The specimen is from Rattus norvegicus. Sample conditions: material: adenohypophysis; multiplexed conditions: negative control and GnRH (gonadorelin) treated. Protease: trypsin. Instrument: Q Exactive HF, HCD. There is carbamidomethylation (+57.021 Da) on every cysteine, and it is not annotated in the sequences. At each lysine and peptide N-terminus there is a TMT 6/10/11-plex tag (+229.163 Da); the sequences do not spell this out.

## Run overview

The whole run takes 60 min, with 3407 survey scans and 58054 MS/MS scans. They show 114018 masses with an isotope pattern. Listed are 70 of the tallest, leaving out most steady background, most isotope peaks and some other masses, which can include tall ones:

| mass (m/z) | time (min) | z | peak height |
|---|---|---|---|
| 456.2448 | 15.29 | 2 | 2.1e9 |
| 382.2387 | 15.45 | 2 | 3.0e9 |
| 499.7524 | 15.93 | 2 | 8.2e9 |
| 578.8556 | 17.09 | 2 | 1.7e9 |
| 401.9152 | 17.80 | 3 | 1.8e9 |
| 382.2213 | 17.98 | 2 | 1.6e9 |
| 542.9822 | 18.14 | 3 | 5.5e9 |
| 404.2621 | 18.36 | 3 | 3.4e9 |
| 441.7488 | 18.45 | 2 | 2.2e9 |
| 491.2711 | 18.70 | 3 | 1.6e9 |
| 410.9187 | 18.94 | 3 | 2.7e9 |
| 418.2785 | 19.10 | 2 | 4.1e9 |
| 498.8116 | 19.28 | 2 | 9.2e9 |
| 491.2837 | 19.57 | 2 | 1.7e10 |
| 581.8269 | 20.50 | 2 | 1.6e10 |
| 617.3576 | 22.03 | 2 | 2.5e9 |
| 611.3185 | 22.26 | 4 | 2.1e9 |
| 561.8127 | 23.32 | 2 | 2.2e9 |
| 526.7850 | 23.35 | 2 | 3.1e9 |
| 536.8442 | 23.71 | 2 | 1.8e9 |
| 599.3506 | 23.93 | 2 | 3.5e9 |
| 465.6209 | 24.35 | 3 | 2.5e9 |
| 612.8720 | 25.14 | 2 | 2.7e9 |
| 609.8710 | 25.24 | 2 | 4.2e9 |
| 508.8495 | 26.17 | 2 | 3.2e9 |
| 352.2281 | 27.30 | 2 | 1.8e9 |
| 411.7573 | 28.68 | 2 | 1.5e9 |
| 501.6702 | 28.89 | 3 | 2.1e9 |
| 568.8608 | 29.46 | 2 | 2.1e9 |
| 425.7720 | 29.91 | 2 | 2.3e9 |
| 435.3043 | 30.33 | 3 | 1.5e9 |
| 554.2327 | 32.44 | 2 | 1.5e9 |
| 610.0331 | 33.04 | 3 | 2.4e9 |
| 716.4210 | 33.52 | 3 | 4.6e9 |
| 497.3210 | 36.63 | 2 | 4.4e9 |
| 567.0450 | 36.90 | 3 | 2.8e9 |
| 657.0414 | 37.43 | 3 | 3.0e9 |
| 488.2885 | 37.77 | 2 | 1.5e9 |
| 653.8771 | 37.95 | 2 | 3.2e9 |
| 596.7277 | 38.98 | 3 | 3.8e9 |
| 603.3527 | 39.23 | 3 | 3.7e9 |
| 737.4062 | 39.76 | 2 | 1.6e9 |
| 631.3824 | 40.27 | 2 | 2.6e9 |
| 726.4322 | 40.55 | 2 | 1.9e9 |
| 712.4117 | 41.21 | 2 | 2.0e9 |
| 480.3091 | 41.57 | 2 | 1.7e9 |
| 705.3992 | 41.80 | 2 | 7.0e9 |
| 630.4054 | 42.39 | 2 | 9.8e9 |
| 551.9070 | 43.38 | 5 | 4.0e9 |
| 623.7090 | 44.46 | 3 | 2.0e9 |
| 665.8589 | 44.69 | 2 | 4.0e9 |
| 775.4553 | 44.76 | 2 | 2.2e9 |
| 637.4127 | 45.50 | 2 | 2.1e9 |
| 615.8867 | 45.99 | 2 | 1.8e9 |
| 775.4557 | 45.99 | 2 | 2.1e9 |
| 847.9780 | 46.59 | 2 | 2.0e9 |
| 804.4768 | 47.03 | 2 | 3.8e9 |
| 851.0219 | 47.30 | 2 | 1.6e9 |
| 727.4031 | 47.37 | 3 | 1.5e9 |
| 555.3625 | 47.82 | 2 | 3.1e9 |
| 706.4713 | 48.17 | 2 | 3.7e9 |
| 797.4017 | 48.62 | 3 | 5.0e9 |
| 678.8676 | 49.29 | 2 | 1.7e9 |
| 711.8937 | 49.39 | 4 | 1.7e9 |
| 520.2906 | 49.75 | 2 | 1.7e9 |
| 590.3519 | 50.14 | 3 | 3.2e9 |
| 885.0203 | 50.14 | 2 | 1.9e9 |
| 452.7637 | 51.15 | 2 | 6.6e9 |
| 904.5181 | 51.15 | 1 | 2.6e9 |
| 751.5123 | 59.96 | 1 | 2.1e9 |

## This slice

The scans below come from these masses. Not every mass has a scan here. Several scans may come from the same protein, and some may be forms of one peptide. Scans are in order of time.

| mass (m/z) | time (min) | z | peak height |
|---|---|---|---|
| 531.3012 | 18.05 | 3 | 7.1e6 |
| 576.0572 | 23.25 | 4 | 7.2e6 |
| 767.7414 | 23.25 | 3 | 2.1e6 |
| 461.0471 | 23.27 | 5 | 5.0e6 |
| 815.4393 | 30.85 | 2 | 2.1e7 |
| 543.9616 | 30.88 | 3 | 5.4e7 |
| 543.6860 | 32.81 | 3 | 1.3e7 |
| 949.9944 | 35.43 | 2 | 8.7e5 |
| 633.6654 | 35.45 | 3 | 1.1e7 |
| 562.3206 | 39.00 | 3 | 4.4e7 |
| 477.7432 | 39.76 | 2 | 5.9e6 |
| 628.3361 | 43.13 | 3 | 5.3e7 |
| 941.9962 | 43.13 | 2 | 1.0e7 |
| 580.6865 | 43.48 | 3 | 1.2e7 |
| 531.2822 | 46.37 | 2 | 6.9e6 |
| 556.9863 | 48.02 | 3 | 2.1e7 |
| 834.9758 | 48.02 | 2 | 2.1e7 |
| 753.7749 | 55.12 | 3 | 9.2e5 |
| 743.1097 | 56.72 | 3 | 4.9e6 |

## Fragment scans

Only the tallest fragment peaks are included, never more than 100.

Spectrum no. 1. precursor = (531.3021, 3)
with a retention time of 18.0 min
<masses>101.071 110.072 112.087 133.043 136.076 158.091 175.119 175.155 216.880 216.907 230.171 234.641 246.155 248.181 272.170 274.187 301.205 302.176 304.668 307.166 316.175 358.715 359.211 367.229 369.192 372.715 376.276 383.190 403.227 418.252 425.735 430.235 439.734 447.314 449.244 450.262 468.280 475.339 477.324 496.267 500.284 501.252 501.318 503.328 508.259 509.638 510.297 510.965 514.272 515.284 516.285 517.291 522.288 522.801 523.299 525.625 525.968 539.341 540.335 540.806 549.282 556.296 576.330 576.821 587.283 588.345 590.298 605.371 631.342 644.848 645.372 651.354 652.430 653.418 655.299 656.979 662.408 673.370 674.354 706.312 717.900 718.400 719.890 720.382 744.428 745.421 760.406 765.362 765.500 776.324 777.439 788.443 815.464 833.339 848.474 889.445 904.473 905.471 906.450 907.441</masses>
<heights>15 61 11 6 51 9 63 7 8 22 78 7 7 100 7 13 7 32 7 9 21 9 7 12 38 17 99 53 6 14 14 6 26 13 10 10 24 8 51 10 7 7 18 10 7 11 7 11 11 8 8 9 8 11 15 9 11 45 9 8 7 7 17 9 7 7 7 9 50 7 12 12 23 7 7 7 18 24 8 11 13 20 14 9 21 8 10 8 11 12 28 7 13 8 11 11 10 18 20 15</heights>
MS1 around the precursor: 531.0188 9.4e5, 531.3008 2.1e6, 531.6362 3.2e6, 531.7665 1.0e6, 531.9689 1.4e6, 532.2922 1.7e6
Peptide: HTYLAN(deam)GQTK (0.98)
Source protein: Thioredoxin-interacting protein (Txnip, Q5M7W1)
Peak assignments: {"Q immonium": 101.071, "H immonium": 110.072, "Y immonium": 136.076, "whole tag": 230.171, "b2²⁺": 234.641, "b3-H2O²⁺": 307.166, "b3²⁺": 316.175, "b1": 367.229, "b4²⁺": 372.715, "y1": 376.276, "internal TYLA": 449.244, "b2-H2O": 450.262, "b2": 468.280, "y2": 477.324, "precursor-NH3³⁺": 525.625, "b8-H2O²⁺": 549.282, "y3-NH3": 588.345, "b3": 631.342, "y4-NH3": 645.372, "y4": 662.408, "b4": 744.428, "y5-NH3": 760.406, "y5": 777.439, "b5": 815.464, "y6": 848.474}

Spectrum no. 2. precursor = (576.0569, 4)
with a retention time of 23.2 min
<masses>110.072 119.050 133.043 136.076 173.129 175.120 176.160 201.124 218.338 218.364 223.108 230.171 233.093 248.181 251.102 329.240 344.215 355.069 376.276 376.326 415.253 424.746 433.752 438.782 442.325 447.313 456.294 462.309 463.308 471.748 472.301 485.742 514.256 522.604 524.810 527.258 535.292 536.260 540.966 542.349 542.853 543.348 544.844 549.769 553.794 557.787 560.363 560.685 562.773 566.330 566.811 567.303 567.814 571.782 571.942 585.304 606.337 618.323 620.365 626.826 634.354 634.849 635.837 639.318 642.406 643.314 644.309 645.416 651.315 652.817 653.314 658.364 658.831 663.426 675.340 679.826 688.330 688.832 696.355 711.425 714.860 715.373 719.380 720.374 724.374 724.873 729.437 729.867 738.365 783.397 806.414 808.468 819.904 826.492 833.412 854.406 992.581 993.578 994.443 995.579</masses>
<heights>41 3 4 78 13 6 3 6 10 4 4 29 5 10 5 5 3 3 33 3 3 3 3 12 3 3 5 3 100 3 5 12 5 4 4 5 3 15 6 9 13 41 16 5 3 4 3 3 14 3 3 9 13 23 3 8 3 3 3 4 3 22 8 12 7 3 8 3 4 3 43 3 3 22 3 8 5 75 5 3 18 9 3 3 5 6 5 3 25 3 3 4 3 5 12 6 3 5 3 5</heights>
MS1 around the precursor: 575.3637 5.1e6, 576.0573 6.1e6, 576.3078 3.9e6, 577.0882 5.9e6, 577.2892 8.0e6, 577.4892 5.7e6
Peptide: HAEEHHTAYAVYSLSK (0.99)
Source protein: Murinoglobulin-1 (Mug1, Q03626)
Peak assignments: {"H immonium": 110.072, "Y immonium": 136.076, "internal SL-CO": 173.129, "internal SL": 201.124, "internal YS-CO": 223.108, "whole tag": 230.171, "internal YS-H2O": 233.093, "internal YS": 251.102, "y1": 376.276, "y2": 463.308, "b6²⁺": 485.742, "b7-H2O²⁺": 527.258, "b7²⁺": 536.260, "b8-H2O²⁺": 562.773, "b3": 567.303, "b8²⁺": 571.782, "b9-H2O²⁺": 644.309, "y4-H2O": 645.416, "b9²⁺": 653.314, "y4": 663.426, "b10-H2O²⁺": 679.826, "b10²⁺": 688.832, "b4": 696.355, "b11²⁺": 738.365, "y5-H2O": 808.468, "b12²⁺": 819.904, "y5": 826.492, "b5": 833.412, "b13-H2O²⁺": 854.406}

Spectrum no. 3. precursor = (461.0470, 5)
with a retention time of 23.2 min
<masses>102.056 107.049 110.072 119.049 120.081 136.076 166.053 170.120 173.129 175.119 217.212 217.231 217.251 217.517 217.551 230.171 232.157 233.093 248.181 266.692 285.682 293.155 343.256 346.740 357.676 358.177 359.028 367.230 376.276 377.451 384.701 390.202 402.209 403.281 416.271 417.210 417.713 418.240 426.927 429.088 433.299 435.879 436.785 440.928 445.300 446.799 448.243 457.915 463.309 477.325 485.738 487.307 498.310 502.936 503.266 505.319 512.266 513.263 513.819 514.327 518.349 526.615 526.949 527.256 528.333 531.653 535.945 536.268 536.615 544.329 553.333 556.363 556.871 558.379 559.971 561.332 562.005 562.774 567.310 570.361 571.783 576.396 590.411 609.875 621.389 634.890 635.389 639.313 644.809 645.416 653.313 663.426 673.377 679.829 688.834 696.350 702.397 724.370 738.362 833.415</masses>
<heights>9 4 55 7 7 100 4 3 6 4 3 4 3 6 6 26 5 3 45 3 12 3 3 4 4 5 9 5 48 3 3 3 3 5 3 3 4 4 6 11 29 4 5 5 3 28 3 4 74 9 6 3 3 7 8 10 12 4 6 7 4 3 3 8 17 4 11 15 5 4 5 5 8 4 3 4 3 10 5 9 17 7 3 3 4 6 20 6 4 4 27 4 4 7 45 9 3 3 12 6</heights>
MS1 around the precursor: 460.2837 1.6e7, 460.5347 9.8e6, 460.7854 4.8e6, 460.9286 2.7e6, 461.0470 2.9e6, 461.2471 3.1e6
The same neutral mass as scan 2, at another charge and at about the same time. Shared peaks include scan 2's b7²⁺, b8²⁺, b9²⁺, b10²⁺, b11²⁺, y1, y2 and y4.
Peptide: HAEEHHTAYAVYSLSK (0.99)
Source protein: Murinoglobulin-1 (Mug1, Q03626)
Peak assignments: {"E immonium": 102.056, "H immonium": 110.072, "Y immonium": 136.076, "whole tag": 230.171, "y2²⁺": 232.157, "b1": 367.230, "y1": 376.276, "b5²⁺": 417.210, "b9³⁺": 435.879, "y2-H2O": 445.300, "y2": 463.309, "b6²⁺": 485.738, "b7-H2O²⁺": 527.256, "b7²⁺": 536.268, "y3-H2O": 558.379, "b8-H2O²⁺": 562.774, "b3": 567.310, "b8²⁺": 571.783, "y3": 576.396, "y4-H2O": 645.416, "b9²⁺": 653.313, "y4": 663.426, "b10-H2O²⁺": 679.829, "b10²⁺": 688.834, "b4": 696.350, "b11²⁺": 738.362, "b5": 833.415}

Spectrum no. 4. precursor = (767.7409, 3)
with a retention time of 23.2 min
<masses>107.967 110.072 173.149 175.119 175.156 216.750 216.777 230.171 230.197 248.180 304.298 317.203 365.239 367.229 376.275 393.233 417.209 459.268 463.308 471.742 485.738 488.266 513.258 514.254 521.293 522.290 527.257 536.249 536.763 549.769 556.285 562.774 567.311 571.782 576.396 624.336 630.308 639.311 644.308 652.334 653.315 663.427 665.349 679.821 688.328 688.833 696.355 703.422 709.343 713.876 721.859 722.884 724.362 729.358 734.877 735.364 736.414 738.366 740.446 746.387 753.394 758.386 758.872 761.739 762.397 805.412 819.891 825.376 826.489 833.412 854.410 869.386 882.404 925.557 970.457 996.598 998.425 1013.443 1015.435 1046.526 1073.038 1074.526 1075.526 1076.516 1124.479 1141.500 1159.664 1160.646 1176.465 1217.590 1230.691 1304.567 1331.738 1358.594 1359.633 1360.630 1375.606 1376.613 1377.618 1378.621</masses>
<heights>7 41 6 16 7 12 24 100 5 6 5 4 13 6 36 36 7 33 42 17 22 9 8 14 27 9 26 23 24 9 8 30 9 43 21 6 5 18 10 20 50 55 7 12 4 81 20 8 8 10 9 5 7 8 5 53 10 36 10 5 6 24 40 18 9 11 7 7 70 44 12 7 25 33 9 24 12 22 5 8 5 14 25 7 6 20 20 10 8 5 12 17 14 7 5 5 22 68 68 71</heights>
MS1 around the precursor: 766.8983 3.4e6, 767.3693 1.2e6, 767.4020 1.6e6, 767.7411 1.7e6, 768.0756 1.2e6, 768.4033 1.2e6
The same neutral mass as scan 3, in a different charge state and at about the same time. Recurring here: scan 3's b8²⁺, b9²⁺, b10²⁺, b11²⁺, y1, y2, y3 and y4.
Peptide: HAEEHHTAYAVYSLSK (0.99)
Source protein: Murinoglobulin-1 (Mug1, Q03626)
Peak assignments: {"H immonium": 110.072, "whole tag": 230.171, "b1": 367.229, "y1": 376.275, "b5²⁺": 417.209, "y2": 463.308, "b6²⁺": 485.738, "b7-H2O²⁺": 527.257, "b8-H2O²⁺": 562.774, "b3": 567.311, "b8²⁺": 571.782, "y3": 576.396, "b9-H2O²⁺": 644.308, "b9²⁺": 653.315, "y4": 663.427, "b10-H2O²⁺": 679.821, "b10²⁺": 688.833, "b4": 696.355, "b11-H2O²⁺": 729.358, "b11²⁺": 738.366, "precursor-H2O³⁺": 761.739, "a5": 805.412, "b12²⁺": 819.891, "y5": 826.489, "b5": 833.412, "b13-H2O²⁺": 854.410, "y6": 925.557, "b6": 970.457, "y7": 996.598, "y8": 1159.664, "y9": 1230.691, "y10": 1331.738}
Probable co-eluting peptide: YQMGCECK, 2+, precursor 767.37. Ions: b2 521.293, b3 652.334, y3 665.349, y4 825.376, b5 869.386, y5 882.404, b6 998.425, y6 1013.443, y7 1141.500

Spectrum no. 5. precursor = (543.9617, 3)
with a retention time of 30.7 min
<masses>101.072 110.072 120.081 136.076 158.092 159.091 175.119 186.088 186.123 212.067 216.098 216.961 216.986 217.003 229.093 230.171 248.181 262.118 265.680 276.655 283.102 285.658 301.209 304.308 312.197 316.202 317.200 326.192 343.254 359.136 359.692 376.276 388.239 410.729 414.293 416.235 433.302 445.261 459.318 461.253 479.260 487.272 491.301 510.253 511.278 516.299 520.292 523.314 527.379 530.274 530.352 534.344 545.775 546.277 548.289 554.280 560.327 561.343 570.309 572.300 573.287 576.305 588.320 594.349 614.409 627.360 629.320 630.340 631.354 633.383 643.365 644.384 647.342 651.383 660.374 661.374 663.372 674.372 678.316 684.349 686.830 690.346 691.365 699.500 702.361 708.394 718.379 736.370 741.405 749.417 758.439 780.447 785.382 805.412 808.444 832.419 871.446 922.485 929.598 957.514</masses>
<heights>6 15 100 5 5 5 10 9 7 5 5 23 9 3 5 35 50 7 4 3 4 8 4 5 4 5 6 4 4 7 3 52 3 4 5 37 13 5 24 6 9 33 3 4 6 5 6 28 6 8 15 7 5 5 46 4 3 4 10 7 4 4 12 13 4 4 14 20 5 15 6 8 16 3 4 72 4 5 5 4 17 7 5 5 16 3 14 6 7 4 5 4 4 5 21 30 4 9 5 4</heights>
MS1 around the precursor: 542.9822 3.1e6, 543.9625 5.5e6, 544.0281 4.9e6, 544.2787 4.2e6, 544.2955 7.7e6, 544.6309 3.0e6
Peptide: SSGSLFNNAM(ox)K (0.99)
Source protein: Murinoglobulin-1 (Mug1, Q03626) (or a close relative)
Peak assignments: {"F immonium": 120.081, "whole tag": 230.171, "b1": 317.200, "y1": 376.276, "y2-CH4SO": 459.318, "b3": 461.253, "a4": 520.292, "y2": 523.314, "b4-H2O": 530.274, "y3-CH4SO": 530.352, "b4": 548.289, "y8-H2O²⁺": 576.305, "y3": 594.349, "b5-H2O": 643.365, "b5": 661.374, "y4-NH3": 691.365, "y4": 708.394, "y5-CH4SO": 758.439, "a6": 780.447, "y5-NH3": 805.412, "b6": 808.444, "b7": 922.485}

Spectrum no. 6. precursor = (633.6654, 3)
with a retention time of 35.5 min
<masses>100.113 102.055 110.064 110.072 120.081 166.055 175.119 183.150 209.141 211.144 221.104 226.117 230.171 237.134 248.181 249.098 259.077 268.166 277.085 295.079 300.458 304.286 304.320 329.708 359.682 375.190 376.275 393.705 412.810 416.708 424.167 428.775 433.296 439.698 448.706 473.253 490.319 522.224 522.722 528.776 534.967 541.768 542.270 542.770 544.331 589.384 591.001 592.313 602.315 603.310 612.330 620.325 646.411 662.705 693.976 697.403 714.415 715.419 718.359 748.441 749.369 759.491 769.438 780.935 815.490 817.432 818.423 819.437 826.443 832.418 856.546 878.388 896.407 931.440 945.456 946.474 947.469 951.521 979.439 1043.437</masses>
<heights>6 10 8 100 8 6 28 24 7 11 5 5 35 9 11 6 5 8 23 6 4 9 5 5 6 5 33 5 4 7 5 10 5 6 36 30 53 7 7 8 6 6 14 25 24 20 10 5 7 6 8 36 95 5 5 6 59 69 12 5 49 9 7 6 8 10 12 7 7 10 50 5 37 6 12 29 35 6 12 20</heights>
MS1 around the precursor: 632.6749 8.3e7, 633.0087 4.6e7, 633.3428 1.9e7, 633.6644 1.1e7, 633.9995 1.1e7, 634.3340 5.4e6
Peptide: GGEFEM(ox)M(ox)PLGVNK (0.99)
Source protein: Murinoglobulin-1 (Mug1, Q03626)
Peak assignments: {"E immonium": 102.055, "F immonium": 120.081, "whole tag": 230.171, "internal PLG": 268.166, "y1": 376.275, "y6²⁺": 428.775, "b3": 473.253, "y2": 490.319, "y3": 589.384, "b4-H2O": 602.315, "precursor-CH4SO³⁺": 612.330, "b4": 620.325, "y4": 646.411, "b5": 749.369, "y5": 759.491, "y6": 856.546, "b6-H2O": 878.388, "b6": 896.407, "b7-CH4SO": 979.439, "b7": 1043.437}

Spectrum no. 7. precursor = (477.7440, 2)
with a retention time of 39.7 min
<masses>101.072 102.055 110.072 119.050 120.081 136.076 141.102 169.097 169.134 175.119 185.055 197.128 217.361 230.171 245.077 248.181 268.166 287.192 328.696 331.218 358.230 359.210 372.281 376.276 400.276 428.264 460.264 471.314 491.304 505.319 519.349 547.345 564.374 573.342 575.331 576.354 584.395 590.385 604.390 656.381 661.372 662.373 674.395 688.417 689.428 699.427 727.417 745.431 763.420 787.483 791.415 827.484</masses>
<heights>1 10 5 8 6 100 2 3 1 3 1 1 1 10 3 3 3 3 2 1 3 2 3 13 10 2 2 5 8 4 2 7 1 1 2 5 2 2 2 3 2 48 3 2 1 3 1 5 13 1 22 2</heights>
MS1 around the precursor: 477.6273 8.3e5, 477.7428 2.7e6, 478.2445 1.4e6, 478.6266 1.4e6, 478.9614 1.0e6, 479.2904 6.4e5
Peptide: unknown

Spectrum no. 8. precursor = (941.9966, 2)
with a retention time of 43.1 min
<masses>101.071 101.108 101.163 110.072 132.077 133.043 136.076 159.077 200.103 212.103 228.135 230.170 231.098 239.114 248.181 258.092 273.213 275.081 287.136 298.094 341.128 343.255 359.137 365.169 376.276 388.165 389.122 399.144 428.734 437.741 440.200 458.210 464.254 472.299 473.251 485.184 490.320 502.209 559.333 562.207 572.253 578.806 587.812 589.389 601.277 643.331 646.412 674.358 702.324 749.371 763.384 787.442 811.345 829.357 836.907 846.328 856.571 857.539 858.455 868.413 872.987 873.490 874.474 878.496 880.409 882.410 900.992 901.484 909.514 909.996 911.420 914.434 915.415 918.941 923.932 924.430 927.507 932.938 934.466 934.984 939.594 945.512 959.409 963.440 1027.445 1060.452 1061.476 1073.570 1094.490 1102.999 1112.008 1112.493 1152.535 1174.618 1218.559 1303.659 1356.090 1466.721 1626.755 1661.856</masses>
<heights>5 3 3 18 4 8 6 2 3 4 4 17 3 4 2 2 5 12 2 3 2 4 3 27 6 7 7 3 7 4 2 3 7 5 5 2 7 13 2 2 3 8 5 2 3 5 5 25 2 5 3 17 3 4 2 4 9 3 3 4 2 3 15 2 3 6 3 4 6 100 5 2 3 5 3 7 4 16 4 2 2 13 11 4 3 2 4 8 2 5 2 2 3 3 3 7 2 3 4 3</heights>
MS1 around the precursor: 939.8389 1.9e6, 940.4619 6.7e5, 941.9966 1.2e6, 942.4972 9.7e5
Against scan 6, this peptide measures about 16.00 Da lighter. The peaks in common include scan 6's b5, y1, y2, y3 and y4. Shifted by that mass: that scan's b6 to 880.409, b7 to 1027.445.
Peptide: GGEFEMM(ox)PLGVNK (0.85)
Source protein: Murinoglobulin-1 (Mug1, Q03626)
Peak assignments: {"whole tag": 230.170, "y1": 376.276, "y2": 490.320, "y3": 589.389, "y4": 646.412, "b5": 749.371, "b6": 880.409, "precursor-CH4SO²⁺": 909.996, "b7": 1027.445}

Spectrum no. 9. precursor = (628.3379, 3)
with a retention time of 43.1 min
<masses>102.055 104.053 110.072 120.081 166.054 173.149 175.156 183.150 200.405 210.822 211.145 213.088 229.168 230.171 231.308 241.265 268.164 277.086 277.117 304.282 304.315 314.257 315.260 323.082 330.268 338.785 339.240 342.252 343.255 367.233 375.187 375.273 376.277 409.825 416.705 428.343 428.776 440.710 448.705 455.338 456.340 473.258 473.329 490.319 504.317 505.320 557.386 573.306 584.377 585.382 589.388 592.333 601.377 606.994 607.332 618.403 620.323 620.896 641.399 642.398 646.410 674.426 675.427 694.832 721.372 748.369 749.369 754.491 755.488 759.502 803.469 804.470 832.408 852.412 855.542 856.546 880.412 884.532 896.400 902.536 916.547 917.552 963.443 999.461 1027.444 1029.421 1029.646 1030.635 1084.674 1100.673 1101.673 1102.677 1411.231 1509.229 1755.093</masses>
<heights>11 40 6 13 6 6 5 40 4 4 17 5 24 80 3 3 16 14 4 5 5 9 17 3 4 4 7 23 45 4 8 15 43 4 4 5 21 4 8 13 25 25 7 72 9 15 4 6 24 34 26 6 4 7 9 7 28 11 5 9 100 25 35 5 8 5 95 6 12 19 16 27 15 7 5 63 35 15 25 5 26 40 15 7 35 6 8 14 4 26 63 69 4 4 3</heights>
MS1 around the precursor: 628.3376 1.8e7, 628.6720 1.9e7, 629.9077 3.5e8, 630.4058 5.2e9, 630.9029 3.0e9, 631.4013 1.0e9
The same neutral mass as scan 8, at another charge and at about the same time. Recurring here: scan 8's b5, b6, b7, y1, y2, y3 and y4.
Peptide: GGEFEMM(ox)PLGVNK (0.60); GGEFEM(ox)MPLGVNK (0.30)
Localization is not certain.
Source protein: Murinoglobulin-1 (Mug1, Q03626)
Peak assignments under the best match: {"E immonium": 102.055, "M immonium": 104.053, "F immonium": 120.081, "whole tag": 230.171, "internal PLG": 268.164, "internal PLGV": 367.233, "y1": 376.277, "y6²⁺": 428.776, "b3": 473.258, "y2": 490.319, "y3": 589.388, "a4": 592.333, "b4": 620.323, "y4": 646.410, "a5": 721.372, "b5": 749.369, "a6": 852.412, "y6": 856.546, "b6": 880.412, "b7-CH4SO": 963.443, "b7": 1027.444}

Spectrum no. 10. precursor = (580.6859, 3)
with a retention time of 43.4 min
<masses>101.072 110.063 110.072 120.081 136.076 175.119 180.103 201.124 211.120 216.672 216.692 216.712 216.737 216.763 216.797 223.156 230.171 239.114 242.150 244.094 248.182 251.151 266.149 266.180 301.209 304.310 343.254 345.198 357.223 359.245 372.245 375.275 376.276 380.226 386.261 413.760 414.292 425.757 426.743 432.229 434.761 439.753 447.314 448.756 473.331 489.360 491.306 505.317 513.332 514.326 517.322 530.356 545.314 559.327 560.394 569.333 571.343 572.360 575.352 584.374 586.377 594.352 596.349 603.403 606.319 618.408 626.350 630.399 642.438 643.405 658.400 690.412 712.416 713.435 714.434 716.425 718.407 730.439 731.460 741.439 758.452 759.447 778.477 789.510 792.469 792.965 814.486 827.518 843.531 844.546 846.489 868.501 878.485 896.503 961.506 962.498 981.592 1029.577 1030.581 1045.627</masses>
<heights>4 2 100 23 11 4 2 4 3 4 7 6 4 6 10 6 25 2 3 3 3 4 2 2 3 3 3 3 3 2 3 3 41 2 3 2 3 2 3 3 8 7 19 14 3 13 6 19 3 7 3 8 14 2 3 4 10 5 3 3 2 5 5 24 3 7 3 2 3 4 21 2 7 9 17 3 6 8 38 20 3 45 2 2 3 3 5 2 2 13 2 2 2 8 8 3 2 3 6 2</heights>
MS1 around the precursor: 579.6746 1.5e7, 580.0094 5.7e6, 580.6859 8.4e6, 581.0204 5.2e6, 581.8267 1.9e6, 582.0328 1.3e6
Peptide: DSLLTHIQNLK (0.99)
Source protein: Transportin 3 (Tnpo3, D4AAM0)
Peak assignments: {"Q immonium": 101.072, "H immonium": 110.072, "internal SL": 201.124, "internal TH-CO": 211.120, "internal HI-CO": 223.156, "whole tag": 230.171, "internal TH": 239.114, "internal IQ": 242.150, "internal HI": 251.151, "b1": 345.198, "y1": 376.276, "b2": 432.229, "b6-H2O²⁺": 439.753, "b6²⁺": 448.756, "y2": 489.360, "y6²⁺": 491.306, "a3": 517.322, "b3": 545.314, "b8²⁺": 569.333, "y3-NH3": 586.377, "y3": 603.403, "b9²⁺": 626.350, "a4": 630.399, "b4": 658.400, "y4-NH3": 714.434, "y4": 731.460, "b5-H2O": 741.439, "b5": 759.447, "y5-NH3": 827.518, "y5": 844.546, "b6": 896.503}

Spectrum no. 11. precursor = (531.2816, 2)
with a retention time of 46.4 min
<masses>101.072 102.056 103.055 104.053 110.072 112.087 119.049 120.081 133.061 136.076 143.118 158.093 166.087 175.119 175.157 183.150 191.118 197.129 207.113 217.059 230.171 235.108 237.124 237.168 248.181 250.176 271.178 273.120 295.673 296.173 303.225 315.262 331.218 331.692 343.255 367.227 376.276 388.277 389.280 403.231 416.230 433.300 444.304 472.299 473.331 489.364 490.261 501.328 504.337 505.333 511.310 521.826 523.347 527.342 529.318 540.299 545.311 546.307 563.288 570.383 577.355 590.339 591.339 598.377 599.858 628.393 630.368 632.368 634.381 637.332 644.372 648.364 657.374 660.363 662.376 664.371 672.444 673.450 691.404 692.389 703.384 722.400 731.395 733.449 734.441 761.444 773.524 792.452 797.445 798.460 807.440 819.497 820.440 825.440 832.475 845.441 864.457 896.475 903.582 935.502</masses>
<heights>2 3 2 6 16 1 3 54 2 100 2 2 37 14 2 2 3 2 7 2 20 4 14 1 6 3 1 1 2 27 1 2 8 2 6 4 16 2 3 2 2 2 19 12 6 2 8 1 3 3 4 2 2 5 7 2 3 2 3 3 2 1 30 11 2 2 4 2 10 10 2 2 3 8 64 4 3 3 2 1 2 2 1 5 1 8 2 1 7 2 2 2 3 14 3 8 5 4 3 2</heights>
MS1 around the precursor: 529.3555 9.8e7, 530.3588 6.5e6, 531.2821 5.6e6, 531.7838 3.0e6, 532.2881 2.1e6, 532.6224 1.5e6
Peptide: TLM(ox)AYAF (0.99)
Source protein: Murinoglobulin-1 (Mug1, Q03626)
Peak assignments: {"M immonium": 104.053, "F immonium": 120.081, "Y immonium": 136.076, "y1": 166.087, "internal AY-CO": 207.113, "whole tag": 230.171, "internal AY": 235.108, "y2": 237.124, "a1": 303.225, "b1": 331.218, "b2": 444.304, "b3-CH4SO": 527.342, "b3": 591.339, "b4-CH4SO": 598.377, "a4": 634.381, "b4": 662.376, "b5-CH4SO": 761.444, "a5": 797.445, "b5": 825.440, "b6-CH4SO": 832.475, "b6": 896.475}

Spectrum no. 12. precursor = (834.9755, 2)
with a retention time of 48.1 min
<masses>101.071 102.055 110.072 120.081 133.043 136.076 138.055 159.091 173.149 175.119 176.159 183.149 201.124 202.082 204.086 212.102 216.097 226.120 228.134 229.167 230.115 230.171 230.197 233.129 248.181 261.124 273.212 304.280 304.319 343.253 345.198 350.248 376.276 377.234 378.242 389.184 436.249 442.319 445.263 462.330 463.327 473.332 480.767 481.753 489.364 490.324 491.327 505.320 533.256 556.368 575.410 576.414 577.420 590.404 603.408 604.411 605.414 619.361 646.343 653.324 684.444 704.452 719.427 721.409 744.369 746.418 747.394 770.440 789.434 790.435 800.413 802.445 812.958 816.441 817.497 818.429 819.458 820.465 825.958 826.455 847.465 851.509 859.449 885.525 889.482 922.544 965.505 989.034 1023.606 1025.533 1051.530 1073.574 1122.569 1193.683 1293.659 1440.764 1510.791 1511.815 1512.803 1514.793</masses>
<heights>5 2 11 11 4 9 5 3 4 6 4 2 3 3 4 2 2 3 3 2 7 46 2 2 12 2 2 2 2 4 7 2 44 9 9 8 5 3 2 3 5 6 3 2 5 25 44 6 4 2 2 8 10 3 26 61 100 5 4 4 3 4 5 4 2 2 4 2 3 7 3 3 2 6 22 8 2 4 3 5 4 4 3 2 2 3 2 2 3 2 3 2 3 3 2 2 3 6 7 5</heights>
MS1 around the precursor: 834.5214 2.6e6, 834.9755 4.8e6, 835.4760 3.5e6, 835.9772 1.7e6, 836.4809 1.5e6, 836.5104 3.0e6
Peptide: DMGLTAFTNLK (0.99)
Source protein: Murinoglobulin-1 (Mug1, Q03626) (or a close relative)
Peak assignments: {"F immonium": 120.081, "whole tag": 230.171, "b1": 345.198, "y1": 376.276, "y2": 489.364, "b3": 533.256, "y3": 603.408, "b4": 646.343, "y4": 704.452, "b5": 747.394, "a6": 790.435, "b6-H2O": 800.413, "b6": 818.429, "precursor-H2O²⁺": 825.958, "precursor-NH3²⁺": 826.455, "y5": 851.509, "y6": 922.544, "b7": 965.505, "y7": 1023.606, "b10": 1293.659}

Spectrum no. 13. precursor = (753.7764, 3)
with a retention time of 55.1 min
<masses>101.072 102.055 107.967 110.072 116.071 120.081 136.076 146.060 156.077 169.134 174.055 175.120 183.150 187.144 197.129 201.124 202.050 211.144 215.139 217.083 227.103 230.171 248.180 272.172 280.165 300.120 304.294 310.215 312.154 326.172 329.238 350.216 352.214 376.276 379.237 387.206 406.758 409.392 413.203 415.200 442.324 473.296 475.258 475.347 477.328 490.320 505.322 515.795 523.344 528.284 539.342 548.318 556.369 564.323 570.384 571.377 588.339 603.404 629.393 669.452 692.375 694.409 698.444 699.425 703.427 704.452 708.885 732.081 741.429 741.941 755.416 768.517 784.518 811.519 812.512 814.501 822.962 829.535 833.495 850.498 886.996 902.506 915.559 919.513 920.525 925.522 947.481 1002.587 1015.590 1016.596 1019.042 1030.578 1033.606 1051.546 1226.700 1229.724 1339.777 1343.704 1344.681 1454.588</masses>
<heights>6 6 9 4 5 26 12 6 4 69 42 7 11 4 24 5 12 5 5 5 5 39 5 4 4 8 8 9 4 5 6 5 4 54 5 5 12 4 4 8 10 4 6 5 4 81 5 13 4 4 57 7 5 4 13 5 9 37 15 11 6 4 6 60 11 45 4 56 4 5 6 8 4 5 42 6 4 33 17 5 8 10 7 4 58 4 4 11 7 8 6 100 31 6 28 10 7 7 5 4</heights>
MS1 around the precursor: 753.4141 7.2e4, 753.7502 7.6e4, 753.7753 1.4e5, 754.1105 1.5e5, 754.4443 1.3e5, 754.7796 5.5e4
Peptide: VIQEIW(diox)PVLSETLNK (0.90)
Source protein: Transportin 3 (Tnpo3, D4AAM0)
Peak assignments: {"Q immonium": 101.072, "E immonium": 102.055, "internal PV-CO": 169.134, "internal TL-CO": 187.144, "internal PV": 197.129, "internal LS": 201.124, "internal TL": 215.139, "internal SE": 217.083, "whole tag": 230.171, "internal PVL": 310.215, "b1": 329.238, "y1": 376.276, "internal W(diox)PV": 415.200, "b2": 442.324, "y2-NH3": 473.296, "y2": 490.320, "internal IW(diox)PV": 528.284, "b3": 570.384, "y3": 603.404, "b4": 699.425, "y4": 704.452, "a5": 784.518, "b5": 812.512, "y5": 833.495, "y6": 920.525, "a6": 1002.587, "b6": 1030.578, "y7": 1033.606, "b8": 1226.700, "y9": 1229.724, "b9": 1339.777}

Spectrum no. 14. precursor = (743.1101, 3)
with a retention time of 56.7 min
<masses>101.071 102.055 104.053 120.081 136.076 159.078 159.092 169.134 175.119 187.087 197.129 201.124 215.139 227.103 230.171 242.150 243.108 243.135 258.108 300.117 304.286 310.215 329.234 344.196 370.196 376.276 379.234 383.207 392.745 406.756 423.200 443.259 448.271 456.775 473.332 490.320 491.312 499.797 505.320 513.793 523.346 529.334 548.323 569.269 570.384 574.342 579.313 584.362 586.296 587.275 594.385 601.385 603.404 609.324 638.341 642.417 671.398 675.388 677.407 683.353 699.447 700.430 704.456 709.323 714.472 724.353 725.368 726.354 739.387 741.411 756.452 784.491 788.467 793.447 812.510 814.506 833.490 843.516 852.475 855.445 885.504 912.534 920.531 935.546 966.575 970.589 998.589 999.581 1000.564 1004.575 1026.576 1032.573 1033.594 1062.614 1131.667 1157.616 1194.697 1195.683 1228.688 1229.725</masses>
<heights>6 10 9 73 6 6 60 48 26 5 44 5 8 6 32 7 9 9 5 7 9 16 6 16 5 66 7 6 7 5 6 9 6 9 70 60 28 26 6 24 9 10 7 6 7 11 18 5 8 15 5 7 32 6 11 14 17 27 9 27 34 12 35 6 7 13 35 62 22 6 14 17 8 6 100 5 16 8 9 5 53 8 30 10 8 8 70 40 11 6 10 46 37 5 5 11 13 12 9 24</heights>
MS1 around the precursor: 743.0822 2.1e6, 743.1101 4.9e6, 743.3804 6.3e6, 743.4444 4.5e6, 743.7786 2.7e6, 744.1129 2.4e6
Compared with scan 13, this peptide measures about 32.00 Da lighter. Shared peaks include scan 13's y1, y2, y3, y4, y5, y6, y7 and y9. Moved by the same mass: scan 13's b6 to 998.589, b8 to 1194.697.
Peptide: VIQEIWPVLSETLNK (0.99)
Source protein: Transportin 3 (Tnpo3, D4AAM0)
Peak assignments: {"Q immonium": 101.071, "E immonium": 102.055, "W immonium": 159.092, "whole tag": 230.171, "internal PVL": 310.215, "b1": 329.234, "y1": 376.276, "internal WPV": 383.207, "y2": 490.320, "b3": 570.384, "y3": 603.404, "y4": 704.456, "b5": 812.510, "y5": 833.490, "y6": 920.531, "a6": 970.589, "b6": 998.589, "y7": 1033.594, "b8": 1194.697, "y9": 1229.725}

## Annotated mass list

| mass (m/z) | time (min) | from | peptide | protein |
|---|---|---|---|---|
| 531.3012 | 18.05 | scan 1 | HTYLAN(deam)GQTK | Txnip |
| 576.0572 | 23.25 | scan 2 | HAEEHHTAYAVYSLSK | Mug1 |
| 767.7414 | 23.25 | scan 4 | HAEEHHTAYAVYSLSK | Mug1 |
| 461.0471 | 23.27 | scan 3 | HAEEHHTAYAVYSLSK | Mug1 |
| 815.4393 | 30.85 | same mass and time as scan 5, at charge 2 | SSGSLFNNAM(ox)K | Mug1 (or a close relative) |
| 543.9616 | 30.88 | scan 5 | SSGSLFNNAM(ox)K | Mug1 (or a close relative) |
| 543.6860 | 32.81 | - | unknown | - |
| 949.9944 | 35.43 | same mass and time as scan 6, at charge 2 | GGEFEM(ox)M(ox)PLGVNK | Mug1 |
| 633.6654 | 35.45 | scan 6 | GGEFEM(ox)M(ox)PLGVNK | Mug1 |
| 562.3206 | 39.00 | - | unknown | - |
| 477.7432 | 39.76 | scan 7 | unknown | - |
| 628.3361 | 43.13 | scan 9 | GGEFEMM(ox)PLGVNK (site uncertain) | Mug1 |
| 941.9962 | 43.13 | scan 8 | GGEFEMM(ox)PLGVNK | Mug1 |
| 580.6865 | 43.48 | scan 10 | DSLLTHIQNLK | Tnpo3 |
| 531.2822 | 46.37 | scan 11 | TLM(ox)AYAF | Mug1 |
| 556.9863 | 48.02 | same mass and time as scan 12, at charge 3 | DMGLTAFTNLK | Mug1 (or a close relative) |
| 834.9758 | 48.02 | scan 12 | DMGLTAFTNLK | Mug1 (or a close relative) |
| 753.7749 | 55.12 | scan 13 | VIQEIW(diox)PVLSETLNK | Tnpo3 |
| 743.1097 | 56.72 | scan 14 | VIQEIWPVLSETLNK | Tnpo3 |

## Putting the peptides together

- Scans 2, 3, 4, 5, 6, 8, 9, 11 and 12: 5 peptides of Murinoglobulin-1 (Mug1, Q03626). These scans cover residues 439-454, 672-682, 710-722, 1095-1105 and 1161-1167 of its 1487 residues. 2 of the peptides could also come from a close relative.
- Scans 10, 13 and 14: 2 peptides of Transportin 3 (Tnpo3, D4AAM0). These scans cover residues 88-98 and 637-651 of its 923 residues.